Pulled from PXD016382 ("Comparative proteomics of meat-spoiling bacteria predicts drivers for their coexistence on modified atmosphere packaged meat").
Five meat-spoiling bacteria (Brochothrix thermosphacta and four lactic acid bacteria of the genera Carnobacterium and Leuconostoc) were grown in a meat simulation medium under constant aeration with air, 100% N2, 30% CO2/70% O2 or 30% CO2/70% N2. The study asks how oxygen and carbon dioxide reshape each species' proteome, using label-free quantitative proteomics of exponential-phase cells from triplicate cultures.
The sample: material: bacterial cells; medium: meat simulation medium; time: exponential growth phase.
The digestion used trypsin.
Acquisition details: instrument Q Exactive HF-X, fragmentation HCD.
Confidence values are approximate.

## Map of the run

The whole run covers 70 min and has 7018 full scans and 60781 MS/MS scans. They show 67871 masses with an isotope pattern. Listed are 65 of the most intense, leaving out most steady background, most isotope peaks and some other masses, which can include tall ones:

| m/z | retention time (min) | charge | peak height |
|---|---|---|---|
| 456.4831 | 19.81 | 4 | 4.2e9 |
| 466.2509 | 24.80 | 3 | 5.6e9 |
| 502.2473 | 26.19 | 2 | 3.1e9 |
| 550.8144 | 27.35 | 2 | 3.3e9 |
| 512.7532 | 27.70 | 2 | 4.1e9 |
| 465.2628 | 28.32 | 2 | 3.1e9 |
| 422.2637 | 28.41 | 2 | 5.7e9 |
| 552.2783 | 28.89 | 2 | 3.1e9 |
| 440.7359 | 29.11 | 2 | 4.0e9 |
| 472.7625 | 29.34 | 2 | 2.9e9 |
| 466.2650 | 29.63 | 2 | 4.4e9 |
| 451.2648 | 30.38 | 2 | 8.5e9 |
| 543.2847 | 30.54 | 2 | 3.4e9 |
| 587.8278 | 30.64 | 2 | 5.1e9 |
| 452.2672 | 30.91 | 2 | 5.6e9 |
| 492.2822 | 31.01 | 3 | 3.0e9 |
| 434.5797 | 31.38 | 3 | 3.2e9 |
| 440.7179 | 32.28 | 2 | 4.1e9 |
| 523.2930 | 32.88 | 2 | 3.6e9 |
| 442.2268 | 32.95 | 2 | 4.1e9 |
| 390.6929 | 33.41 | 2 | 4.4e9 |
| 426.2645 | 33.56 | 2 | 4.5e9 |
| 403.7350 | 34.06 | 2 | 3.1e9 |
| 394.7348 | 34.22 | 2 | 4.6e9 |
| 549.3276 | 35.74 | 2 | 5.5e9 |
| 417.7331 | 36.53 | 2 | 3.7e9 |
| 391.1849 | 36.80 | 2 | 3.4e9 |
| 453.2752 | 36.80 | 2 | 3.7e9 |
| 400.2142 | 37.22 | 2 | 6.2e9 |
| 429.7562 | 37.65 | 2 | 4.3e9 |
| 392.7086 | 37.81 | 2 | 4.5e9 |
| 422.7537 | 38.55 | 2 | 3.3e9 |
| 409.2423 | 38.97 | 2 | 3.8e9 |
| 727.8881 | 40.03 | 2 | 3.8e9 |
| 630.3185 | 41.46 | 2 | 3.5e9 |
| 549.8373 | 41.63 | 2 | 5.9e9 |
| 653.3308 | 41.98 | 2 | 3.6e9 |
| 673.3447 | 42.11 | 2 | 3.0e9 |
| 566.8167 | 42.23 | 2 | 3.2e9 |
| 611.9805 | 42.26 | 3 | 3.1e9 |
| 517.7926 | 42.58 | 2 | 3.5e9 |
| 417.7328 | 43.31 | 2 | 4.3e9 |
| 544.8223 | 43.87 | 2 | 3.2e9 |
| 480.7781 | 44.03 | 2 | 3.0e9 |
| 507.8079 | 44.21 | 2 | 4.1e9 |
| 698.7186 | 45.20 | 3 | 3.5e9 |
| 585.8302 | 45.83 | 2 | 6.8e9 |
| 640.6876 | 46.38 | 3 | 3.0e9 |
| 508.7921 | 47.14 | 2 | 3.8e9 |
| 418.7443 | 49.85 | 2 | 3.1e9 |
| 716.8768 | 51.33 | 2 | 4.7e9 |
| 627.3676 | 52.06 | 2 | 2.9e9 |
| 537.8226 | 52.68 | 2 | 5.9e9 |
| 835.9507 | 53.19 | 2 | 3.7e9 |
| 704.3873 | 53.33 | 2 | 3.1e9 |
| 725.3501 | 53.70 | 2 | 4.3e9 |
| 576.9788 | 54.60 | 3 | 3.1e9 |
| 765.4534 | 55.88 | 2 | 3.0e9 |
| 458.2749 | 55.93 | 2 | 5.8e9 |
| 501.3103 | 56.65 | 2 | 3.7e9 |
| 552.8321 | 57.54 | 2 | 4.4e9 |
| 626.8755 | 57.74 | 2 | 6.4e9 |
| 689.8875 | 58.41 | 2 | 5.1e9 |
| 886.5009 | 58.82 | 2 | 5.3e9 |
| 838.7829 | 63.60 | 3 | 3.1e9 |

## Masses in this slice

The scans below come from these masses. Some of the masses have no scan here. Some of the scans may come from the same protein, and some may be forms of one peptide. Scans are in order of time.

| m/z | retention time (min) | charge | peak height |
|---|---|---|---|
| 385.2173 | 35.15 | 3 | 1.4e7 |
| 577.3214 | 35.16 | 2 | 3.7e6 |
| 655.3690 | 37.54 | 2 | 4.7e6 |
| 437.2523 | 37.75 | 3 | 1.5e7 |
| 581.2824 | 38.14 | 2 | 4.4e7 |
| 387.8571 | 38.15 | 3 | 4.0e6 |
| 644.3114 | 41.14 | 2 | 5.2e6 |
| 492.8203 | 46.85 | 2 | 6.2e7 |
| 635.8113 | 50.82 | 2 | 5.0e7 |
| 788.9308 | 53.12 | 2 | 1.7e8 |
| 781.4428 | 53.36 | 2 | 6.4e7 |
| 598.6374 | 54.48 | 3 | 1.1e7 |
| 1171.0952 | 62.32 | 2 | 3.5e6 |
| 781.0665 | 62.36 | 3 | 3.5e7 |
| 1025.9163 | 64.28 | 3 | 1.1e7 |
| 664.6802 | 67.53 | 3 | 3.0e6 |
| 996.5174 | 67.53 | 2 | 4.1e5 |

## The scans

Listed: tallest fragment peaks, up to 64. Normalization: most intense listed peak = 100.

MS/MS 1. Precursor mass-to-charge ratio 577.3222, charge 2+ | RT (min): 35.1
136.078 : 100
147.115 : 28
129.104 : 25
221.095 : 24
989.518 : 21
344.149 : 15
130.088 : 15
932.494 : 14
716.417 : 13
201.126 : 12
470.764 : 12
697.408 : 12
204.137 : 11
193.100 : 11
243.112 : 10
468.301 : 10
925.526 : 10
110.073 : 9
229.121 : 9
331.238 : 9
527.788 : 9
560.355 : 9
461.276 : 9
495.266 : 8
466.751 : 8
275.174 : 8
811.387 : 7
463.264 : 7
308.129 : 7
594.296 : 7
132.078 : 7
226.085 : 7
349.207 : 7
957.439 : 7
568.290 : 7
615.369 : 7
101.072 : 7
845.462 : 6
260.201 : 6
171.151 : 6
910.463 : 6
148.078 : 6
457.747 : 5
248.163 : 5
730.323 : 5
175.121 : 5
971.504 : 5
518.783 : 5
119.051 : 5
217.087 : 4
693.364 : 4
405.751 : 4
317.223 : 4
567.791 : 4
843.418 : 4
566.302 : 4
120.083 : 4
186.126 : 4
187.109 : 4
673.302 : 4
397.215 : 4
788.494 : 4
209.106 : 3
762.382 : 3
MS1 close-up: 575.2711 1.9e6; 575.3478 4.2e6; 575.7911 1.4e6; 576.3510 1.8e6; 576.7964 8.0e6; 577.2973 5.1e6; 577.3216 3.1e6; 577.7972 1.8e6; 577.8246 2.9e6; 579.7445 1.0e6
Sequences that fit:
1) VEDLHVSVAGK	99%
Peak assignments:
110.073: imm H
129.104: y1-H2O
130.088: y1-NH3
147.115: y1
186.126: y2-H2O
187.109: y2-NH3
201.126: a2
204.137: y2
229.121: b2
275.174: y3
344.149: b3
349.207: y7^2
405.751: y8^2
461.276: y5
463.264: y9^2
466.751: b9-H2O^2
495.266: b10-H2O^2
518.783: y10-H2O^2
527.788: y10^2
566.302: a5
594.296: b5
693.364: b6
697.408: y7
762.382: b7-H2O
925.526: y9
932.494: b9-H2O
989.518: b10-H2O
Likely co-fragmented peptide: YGSETFHALK (2+, m/z 576.80): b2 221.095, y2 260.201, b3 308.129, y3 331.238, y4 468.301, y5 615.369, y6 716.417, y7 845.462

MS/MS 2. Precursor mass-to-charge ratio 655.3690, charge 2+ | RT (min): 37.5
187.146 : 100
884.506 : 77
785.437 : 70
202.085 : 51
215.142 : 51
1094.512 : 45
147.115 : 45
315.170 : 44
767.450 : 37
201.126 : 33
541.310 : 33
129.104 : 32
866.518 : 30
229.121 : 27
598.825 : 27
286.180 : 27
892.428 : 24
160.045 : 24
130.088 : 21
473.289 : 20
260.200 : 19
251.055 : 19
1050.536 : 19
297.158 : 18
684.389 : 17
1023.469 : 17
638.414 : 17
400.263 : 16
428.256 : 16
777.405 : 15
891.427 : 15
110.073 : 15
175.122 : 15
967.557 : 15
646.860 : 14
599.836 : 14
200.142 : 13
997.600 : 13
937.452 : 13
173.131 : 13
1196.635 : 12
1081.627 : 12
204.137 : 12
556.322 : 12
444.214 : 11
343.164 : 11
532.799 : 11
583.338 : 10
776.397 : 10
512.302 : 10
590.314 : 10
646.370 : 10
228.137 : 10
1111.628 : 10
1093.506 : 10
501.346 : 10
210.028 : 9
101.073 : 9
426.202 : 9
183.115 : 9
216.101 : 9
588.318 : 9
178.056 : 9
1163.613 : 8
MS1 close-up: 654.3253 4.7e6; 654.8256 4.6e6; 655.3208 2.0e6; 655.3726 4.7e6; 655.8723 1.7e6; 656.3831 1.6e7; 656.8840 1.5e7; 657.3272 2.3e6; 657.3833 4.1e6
Sequences that fit:
1) IDNTVEHQLIK	99%
Peak assignments:
101.073: imm Q
110.073: imm H
129.104: y1-H2O
130.088: y1-NH3
147.115: y1
201.126: a2
229.121: b2
260.200: y2
315.170: a3
343.164: b3
426.202: b4-H2O
444.214: b4
501.346: y4
532.799: y9-NH3^2
541.310: y9^2
590.314: y10-NH3^2
598.825: y10^2
646.860: parent-NH3^2
767.450: y6
866.518: y7
937.452: b8
1050.536: b9
1163.613: b10
1196.635: y10
Likely co-fragmented peptide: TIAMDSTDGLQR (2+, m/z 654.32): y1 175.122, b2 215.142, b3 286.180, y4 473.289, y5 588.318, y7 776.397, y8 891.427, y10 1093.506

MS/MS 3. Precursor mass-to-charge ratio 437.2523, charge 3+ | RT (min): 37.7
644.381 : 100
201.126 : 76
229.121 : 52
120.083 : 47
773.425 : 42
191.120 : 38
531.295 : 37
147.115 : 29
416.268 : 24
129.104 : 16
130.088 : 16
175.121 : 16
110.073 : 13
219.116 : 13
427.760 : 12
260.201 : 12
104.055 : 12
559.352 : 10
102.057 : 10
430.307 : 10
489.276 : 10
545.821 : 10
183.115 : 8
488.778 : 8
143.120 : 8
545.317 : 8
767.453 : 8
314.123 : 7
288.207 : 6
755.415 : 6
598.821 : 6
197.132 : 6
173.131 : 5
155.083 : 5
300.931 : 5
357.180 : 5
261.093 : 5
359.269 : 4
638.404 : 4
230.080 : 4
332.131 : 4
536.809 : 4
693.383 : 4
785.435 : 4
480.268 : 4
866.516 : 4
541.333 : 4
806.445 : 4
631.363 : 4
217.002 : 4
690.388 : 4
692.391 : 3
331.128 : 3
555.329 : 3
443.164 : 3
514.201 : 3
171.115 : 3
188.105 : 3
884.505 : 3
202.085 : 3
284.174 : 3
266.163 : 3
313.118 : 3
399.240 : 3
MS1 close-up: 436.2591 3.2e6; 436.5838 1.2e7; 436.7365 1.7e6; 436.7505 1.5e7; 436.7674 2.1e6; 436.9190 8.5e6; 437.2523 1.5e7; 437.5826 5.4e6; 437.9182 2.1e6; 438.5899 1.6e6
Same neutral mass as scan 2, in a different charge state and at about the same time. Recurring here: that scan's b2, y1, y2, y6, y7 and y10^2.
Sequences that fit:
1) IDNTVEHQLIK	90%
Peak assignments:
102.057: imm E
110.073: imm H
129.104: y1-H2O
130.088: y1-NH3
147.115: y1
201.126: a2
229.121: b2
260.201: y2
313.118: internal DNT-H2O
331.128: internal DNT
598.821: y10^2
638.404: y5
767.453: y6
866.516: y7

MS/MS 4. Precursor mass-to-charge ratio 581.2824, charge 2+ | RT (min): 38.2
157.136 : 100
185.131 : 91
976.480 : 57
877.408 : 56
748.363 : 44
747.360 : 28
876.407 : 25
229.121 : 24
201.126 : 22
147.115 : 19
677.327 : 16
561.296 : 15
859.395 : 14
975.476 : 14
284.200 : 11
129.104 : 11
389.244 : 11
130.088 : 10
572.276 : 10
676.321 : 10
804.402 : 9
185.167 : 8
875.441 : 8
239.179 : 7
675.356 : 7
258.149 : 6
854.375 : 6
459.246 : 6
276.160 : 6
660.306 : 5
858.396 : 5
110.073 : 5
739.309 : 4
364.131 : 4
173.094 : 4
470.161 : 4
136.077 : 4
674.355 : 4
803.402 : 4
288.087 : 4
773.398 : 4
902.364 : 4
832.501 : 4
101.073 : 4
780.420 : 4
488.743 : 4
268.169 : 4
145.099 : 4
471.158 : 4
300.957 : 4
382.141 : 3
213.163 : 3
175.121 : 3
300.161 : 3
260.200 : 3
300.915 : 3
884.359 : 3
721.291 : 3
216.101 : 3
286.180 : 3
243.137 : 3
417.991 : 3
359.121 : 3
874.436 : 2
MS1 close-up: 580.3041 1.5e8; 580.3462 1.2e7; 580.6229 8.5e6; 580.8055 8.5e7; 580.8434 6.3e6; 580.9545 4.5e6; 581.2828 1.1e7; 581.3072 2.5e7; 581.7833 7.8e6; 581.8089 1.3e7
Sequences that fit:
1) EDHLDEYIK	90%
Peak assignments:
110.073: imm H
129.104: y1-H2O
130.088: y1-NH3
136.077: imm Y
147.115: y1
260.200: y2
364.131: b3-H2O
382.141: b3
459.246: y7^2
572.276: parent-H2O^2
721.291: b6-H2O
780.420: y6
884.359: b7-H2O
902.364: b7
Likely co-fragmented peptide: ALVEADGDLEK (2+, m/z 580.30): b2 185.131, y2 276.160, b3 284.200, y3 389.244, y5 561.296, y6 676.321, y7 747.360, y8 876.407, y9 975.476

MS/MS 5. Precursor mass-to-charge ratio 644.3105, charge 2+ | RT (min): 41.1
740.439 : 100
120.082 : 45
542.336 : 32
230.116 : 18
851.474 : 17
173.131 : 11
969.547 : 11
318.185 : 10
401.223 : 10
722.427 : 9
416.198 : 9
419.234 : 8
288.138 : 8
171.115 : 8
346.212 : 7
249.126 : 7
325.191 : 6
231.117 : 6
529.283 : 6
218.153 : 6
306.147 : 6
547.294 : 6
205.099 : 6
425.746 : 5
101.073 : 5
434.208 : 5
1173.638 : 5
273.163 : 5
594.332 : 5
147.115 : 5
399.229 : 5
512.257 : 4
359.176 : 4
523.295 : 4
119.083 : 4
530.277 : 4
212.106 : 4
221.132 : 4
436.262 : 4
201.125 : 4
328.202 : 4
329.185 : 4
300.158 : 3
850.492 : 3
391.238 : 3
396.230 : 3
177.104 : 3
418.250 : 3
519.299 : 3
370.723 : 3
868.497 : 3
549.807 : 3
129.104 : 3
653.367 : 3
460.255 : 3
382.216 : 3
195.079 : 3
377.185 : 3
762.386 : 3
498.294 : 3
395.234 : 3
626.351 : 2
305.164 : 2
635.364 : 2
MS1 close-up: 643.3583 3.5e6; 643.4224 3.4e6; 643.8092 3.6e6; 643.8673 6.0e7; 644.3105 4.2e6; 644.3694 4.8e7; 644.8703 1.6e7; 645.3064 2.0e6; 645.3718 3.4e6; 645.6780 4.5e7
Sequences that fit: no peptide assigned

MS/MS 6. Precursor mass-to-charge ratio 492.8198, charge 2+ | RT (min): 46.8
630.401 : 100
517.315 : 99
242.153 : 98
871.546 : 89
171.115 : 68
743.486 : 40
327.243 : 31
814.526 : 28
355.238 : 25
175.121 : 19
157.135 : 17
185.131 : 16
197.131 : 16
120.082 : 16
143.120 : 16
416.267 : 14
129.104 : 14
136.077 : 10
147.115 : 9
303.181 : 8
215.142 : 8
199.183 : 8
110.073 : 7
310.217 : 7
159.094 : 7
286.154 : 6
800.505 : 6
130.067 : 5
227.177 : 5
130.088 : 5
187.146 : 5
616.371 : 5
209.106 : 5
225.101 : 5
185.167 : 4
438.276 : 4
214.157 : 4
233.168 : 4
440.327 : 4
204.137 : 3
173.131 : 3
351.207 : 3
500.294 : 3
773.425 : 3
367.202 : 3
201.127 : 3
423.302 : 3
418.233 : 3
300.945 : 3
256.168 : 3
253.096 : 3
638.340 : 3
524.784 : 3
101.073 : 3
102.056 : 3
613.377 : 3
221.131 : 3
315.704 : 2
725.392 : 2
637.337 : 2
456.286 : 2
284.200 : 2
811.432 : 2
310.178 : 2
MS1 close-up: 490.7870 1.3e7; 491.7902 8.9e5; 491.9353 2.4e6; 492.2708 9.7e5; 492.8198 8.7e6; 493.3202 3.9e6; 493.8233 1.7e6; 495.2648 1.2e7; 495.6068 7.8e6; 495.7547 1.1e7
Sequences that fit:
1) IGALITIQR	99%
Peak assignments:
101.073: imm Q
143.120: a2
157.135: internal AL-CO
171.115: b2
175.121: y1
185.131: internal AL
187.146: internal IT-CO
197.131: internal IT-H2O
199.183: internal LI-CO
214.157: a3
215.142: internal IT
227.177: internal LI
242.153: b3
286.154: y2-NH3
303.181: y2
315.704: y5^2
327.243: a4
355.238: b4
416.267: y3
456.286: internal ITIQ
500.294: y4-NH3
517.315: y4
613.377: y5-NH3
630.401: y5
743.486: y6
814.526: y7
871.546: y8

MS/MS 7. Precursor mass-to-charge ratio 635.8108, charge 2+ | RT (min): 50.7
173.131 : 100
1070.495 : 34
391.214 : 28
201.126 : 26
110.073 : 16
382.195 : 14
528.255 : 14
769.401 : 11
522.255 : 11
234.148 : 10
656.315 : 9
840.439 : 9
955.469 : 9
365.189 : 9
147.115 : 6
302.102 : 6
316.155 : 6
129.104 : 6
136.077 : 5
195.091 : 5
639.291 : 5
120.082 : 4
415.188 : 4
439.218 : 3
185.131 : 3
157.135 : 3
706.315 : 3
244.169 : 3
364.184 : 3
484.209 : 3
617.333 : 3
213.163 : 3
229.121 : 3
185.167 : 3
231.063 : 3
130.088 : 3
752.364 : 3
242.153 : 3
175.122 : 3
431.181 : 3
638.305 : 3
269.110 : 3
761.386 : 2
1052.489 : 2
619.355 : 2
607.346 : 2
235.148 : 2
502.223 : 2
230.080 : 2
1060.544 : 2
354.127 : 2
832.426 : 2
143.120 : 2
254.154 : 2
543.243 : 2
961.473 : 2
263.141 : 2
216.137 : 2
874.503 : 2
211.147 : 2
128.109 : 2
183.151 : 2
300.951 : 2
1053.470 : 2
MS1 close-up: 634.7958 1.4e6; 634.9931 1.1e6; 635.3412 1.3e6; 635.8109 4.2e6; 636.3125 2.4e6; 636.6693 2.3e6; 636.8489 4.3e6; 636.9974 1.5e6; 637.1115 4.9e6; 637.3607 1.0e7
Sequences that fit:
1) SLDDALQYMSK	99%
Peak assignments:
129.104: y1-H2O
130.088: y1-NH3
136.077: imm Y
147.115: y1
157.135: internal AL-CO
173.131: a2
185.131: internal AL
201.126: b2
216.137: y2-H2O
229.121: internal LD
231.063: internal DD
234.148: y2
242.153: internal LQ
302.102: internal DDA
316.155: b3
365.189: y3
415.188: internal LDDA
431.181: b4
484.209: b5-H2O
502.223: b5
528.255: y4
638.305: y5-H2O
639.291: y5-NH3
656.315: y5
769.401: y6
840.439: y7
955.469: y8
1052.489: y9-H2O
1053.470: y9-NH3
1070.495: y9

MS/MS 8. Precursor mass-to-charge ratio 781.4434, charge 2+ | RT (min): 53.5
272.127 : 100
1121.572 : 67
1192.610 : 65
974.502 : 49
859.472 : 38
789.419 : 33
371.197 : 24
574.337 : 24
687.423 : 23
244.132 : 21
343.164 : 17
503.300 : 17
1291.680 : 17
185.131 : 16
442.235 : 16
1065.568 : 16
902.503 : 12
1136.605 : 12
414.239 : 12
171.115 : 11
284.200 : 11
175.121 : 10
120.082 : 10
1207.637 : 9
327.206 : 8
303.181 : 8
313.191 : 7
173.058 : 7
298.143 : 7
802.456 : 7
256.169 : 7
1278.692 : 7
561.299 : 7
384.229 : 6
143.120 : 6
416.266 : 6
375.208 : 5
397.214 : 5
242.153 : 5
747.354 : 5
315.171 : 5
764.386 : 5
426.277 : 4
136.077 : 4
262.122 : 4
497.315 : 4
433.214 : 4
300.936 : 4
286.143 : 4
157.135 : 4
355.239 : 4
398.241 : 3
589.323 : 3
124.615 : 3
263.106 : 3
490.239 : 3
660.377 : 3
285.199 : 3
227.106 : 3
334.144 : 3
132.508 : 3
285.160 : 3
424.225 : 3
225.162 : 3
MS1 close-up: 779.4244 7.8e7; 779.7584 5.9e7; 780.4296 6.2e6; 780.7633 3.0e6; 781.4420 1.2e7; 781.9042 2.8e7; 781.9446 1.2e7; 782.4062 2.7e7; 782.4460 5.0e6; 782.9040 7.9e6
Sequences that fit:
1) IAVAAAYLPLSESTR	99%
Peak assignments:
136.077: imm Y
157.135: a2
175.121: y1
185.131: b2
284.200: b3
355.239: b4
426.277: b5
497.315: b6
660.377: b7
789.419: y7
902.503: y8
1065.568: y9
1136.605: y10
1207.637: y11
1278.692: y12
Likely co-fragmented peptide: DGVVAFDGDIASLQR (2+, m/z 781.90): b2 173.058, b3 272.127, y2 303.181, b4 371.197, y3 416.266, b5 442.235, y4 503.300, y5 574.337, y6 687.423, y7 802.456, y8 859.472, y9 974.502, y10 1121.572, y11 1192.610, y12 1291.680

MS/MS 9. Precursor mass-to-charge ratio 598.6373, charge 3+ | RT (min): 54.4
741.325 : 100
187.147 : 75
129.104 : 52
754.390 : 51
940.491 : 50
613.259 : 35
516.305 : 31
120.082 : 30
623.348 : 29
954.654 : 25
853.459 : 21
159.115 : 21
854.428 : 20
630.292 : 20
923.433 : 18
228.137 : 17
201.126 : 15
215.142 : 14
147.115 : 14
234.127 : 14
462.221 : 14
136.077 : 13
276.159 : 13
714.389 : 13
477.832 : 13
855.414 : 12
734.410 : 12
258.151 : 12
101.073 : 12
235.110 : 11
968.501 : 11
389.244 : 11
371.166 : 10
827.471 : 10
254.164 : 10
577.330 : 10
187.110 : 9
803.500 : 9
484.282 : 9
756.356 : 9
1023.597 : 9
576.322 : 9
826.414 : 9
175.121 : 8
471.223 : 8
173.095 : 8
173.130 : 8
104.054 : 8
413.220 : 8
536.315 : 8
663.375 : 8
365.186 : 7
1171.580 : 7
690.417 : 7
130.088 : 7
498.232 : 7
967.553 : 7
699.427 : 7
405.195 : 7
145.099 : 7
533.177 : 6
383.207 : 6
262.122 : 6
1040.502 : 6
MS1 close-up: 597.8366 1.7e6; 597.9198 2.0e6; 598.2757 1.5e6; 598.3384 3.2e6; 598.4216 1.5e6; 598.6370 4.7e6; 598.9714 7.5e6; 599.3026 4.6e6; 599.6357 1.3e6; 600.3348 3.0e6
Sequences that fit:
1) RPEDDQISVMSFIEK	99%
Peak assignments:
101.073: imm Q
104.054: imm M
120.082: imm F
129.104: y1-H2O
130.088: y1-NH3
147.115: y1
159.115: internal SV-CO
173.130: internal IS-CO
187.110: internal SV
201.126: internal IS
235.110: internal SF
254.164: b2
258.151: y2-H2O
276.159: y2
371.166: b6^2
383.207: b3
389.244: y3
462.221: b8-H2O^2
471.223: b8^2
498.232: b4
536.315: y4
613.259: b5
623.348: y5
741.325: b6
754.390: y6
853.459: y7
923.433: b8-H2O
940.491: y8
1040.502: b9

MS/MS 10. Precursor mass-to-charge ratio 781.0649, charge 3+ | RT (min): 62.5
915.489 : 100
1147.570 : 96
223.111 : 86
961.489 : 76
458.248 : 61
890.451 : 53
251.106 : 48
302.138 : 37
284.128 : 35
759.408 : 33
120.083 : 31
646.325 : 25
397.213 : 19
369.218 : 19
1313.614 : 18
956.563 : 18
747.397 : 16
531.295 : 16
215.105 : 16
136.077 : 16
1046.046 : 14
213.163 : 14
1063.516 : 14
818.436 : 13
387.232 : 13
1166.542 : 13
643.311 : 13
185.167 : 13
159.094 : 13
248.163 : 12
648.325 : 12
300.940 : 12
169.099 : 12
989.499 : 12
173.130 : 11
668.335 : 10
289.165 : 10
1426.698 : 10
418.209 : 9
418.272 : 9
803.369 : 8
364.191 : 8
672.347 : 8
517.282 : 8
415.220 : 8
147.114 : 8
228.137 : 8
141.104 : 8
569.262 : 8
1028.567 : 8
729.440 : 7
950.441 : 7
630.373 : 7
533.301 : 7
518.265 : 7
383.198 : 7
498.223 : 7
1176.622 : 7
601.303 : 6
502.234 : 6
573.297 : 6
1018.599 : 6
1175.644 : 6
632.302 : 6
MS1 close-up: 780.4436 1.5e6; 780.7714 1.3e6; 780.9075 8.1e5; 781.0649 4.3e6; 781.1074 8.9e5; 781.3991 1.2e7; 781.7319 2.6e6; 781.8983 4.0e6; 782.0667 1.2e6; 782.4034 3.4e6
Sequences that fit:
1) SYLNFFEHQFLPAVDDAVTK	99%
Peak assignments:
120.083: imm F
136.077: imm Y
141.104: internal PA-CO
147.114: y1
169.099: internal PA
223.111: a2
228.137: internal LN
248.163: y2
251.106: b2
364.191: b3
383.198: internal PAVD
418.272: y4
458.248: y9^2
498.223: internal PAVDD
533.301: y5
569.262: internal PAVDDA
648.325: y6
747.397: y7
818.436: y8
915.489: y9
989.499: y17^2
1028.567: y10
1046.046: y18^2
1166.542: b9
1175.644: y11
1313.614: b10
1426.698: b11
Likely co-fragmented peptide: VDSIWAMIDIENR (2+, m/z 781.40): b2 215.105, y2 289.165, b3 302.138, b4 415.220, y3 418.209, y4 531.295, b5 601.303, y5 646.325, b6 672.347, y6 759.408, y7 890.451, y8 961.489, y9 1147.570

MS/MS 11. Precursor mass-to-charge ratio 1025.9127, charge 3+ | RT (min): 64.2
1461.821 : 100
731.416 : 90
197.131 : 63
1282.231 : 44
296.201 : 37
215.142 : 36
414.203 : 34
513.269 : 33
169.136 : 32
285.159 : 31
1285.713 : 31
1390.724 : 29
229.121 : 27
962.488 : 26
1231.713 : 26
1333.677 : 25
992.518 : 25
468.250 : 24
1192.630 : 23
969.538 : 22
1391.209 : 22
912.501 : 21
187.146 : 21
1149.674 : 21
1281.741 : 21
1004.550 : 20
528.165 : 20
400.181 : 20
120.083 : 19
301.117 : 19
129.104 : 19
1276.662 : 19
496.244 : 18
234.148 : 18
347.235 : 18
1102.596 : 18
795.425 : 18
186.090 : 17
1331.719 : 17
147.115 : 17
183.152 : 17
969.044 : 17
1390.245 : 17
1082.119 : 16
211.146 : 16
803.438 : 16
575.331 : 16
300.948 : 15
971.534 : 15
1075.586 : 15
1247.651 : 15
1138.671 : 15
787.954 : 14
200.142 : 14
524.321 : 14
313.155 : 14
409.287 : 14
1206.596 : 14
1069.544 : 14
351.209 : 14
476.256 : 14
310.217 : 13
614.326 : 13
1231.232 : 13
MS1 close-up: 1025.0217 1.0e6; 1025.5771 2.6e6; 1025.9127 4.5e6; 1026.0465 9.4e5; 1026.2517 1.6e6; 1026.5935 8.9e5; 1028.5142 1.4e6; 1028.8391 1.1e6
Sequences that fit:
1) LDANVTGQ[+0.9840]LLINTFIPNTPLHDGAVIISK	35%
2) LDANVTGQLLINTFIPNTPLHDGAVIISK via the M+1 peak	35%
3) LDANVTGQLLIN[+0.9840]TFIPNTPLHDGAVIISK	20%
Either deamidation, or the instrument picked a heavier isotope.
Peak assignments (best match):
120.083: imm F
129.104: y1-H2O
147.115: y1
229.121: b2
234.148: y2
285.159: internal ANV
301.117: internal DAN
313.155: internal PNT
347.235: y3
414.203: b4
476.256: internal INTF
496.244: b5-NH3
513.269: b5
575.331: y11^2
614.326: b6
731.416: y14^2
787.954: y15^2
969.044: y18^2
969.538: y18^2 isotope
1082.119: y20^2
1138.671: y21^2
1149.674: y11
1231.713: y23^2
1282.231: y24^2
1461.821: y14

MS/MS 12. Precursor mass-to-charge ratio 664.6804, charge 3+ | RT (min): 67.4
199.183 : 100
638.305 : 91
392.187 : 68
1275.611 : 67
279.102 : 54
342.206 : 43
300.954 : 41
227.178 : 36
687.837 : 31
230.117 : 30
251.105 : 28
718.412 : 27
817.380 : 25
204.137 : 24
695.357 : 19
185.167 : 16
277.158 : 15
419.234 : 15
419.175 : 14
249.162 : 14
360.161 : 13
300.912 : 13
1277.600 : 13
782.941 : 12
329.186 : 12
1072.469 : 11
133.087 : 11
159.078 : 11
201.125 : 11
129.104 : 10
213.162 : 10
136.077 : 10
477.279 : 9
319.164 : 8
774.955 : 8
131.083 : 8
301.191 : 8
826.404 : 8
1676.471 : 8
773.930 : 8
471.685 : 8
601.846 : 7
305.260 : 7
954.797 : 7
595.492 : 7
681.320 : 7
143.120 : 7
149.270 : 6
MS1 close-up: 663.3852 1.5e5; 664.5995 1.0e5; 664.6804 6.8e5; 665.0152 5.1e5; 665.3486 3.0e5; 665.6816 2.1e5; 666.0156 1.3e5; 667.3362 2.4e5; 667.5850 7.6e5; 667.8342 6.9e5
Sequences that fit:
1) LLDYIVPDFVHVMMDGK	90%
Peak assignments:
129.104: y1-H2O
136.077: imm Y
185.167: internal IV-CO
199.183: a2
204.137: y2
213.162: internal IV
227.178: b2
249.162: internal YI-CO
251.105: internal DY-CO
277.158: internal YI
279.102: internal DY
319.164: y3
342.206: b3
360.161: internal PDF
392.187: internal LDY
638.305: y11^2
687.837: y12^2
695.357: internal PDFVHV
817.380: y7
1275.611: y11

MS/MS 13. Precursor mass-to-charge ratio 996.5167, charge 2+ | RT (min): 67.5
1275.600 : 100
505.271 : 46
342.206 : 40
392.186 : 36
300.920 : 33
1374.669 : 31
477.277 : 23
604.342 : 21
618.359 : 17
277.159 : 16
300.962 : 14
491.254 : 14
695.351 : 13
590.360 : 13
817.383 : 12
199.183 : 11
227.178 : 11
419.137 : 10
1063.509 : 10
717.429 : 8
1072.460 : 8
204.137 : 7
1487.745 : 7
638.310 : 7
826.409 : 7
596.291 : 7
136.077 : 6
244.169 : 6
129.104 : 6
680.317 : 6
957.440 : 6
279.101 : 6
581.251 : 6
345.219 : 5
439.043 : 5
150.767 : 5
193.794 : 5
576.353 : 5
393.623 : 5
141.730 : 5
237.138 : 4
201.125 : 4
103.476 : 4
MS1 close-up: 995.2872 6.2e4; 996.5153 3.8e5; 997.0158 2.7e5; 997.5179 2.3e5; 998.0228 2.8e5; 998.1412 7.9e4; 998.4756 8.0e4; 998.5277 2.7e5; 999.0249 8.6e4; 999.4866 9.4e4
The same neutral mass as scan 12, at another charge and at about the same time. Recurring here: that scan's b2, b3, y2, y7, y11 and y11^2.
Sequences that fit:
1) LLDYIVPDFVHVMMDGK	99%
Peak assignments:
129.104: y1-H2O
136.077: imm Y
199.183: a2
204.137: y2
227.178: b2
237.138: internal VH
277.159: internal YI
279.101: internal DY
342.206: b3
392.186: internal LDY
477.277: a4
491.254: internal DYIV
505.271: b4
581.251: y5
590.360: a5
596.291: internal PDFVH
618.359: b5
638.310: y11^2
680.317: y6
717.429: b6
817.383: y7
1063.509: y9
1275.600: y11
1374.669: y12
1487.745: y13

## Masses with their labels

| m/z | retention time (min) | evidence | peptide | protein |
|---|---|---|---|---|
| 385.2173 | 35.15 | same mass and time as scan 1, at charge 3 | VEDLHVSVAGK | sufC |
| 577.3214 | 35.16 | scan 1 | VEDLHVSVAGK | sufC |
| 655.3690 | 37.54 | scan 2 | IDNTVEHQLIK | cdaA |
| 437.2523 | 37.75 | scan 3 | IDNTVEHQLIK | cdaA |
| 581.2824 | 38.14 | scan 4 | EDHLDEYIK | cdaA |
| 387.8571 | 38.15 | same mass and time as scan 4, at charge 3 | EDHLDEYIK | cdaA |
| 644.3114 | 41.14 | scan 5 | no label | - |
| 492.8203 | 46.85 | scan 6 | IGALITIQR | cdaA |
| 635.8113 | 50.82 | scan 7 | SLDDALQYMSK | cdaA |
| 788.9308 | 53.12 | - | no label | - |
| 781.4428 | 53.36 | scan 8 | IAVAAAYLPLSESTR | cdaA |
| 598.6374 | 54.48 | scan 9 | RPEDDQISVMSFIEK | sufC (or a close relative) |
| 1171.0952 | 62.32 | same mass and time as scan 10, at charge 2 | SYLNFFEHQFLPAVDDAVTK | cdaA |
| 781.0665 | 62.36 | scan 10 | SYLNFFEHQFLPAVDDAVTK | cdaA |
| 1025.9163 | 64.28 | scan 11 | LDANVTGQ[+0.9840]LLINTFIPNTPLHDGAVIISK (uncertain) | cdaA |
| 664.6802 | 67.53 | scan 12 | LLDYIVPDFVHVMMDGK | sufC |
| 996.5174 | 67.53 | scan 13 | LLDYIVPDFVHVMMDGK | sufC |

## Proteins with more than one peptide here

- Scans 1, 9, 12 and 13: 3 peptides of Fe-S cluster assembly ATPase SufC (sufC, A0AB35G1G2). These scans cover residues 6-16, 109-123 and 207-223 of its 266 residues. 1 of the peptides could also come from a close relative.
- Scans 2, 3, 4, 6, 7, 8, 10 and 11: 7 peptides of Diadenylate cyclase (cdaA, A0AB35FY01). These scans cover residues 101-122, 125-142, 147-175, 178-192 and 241-260 of its 271 residues.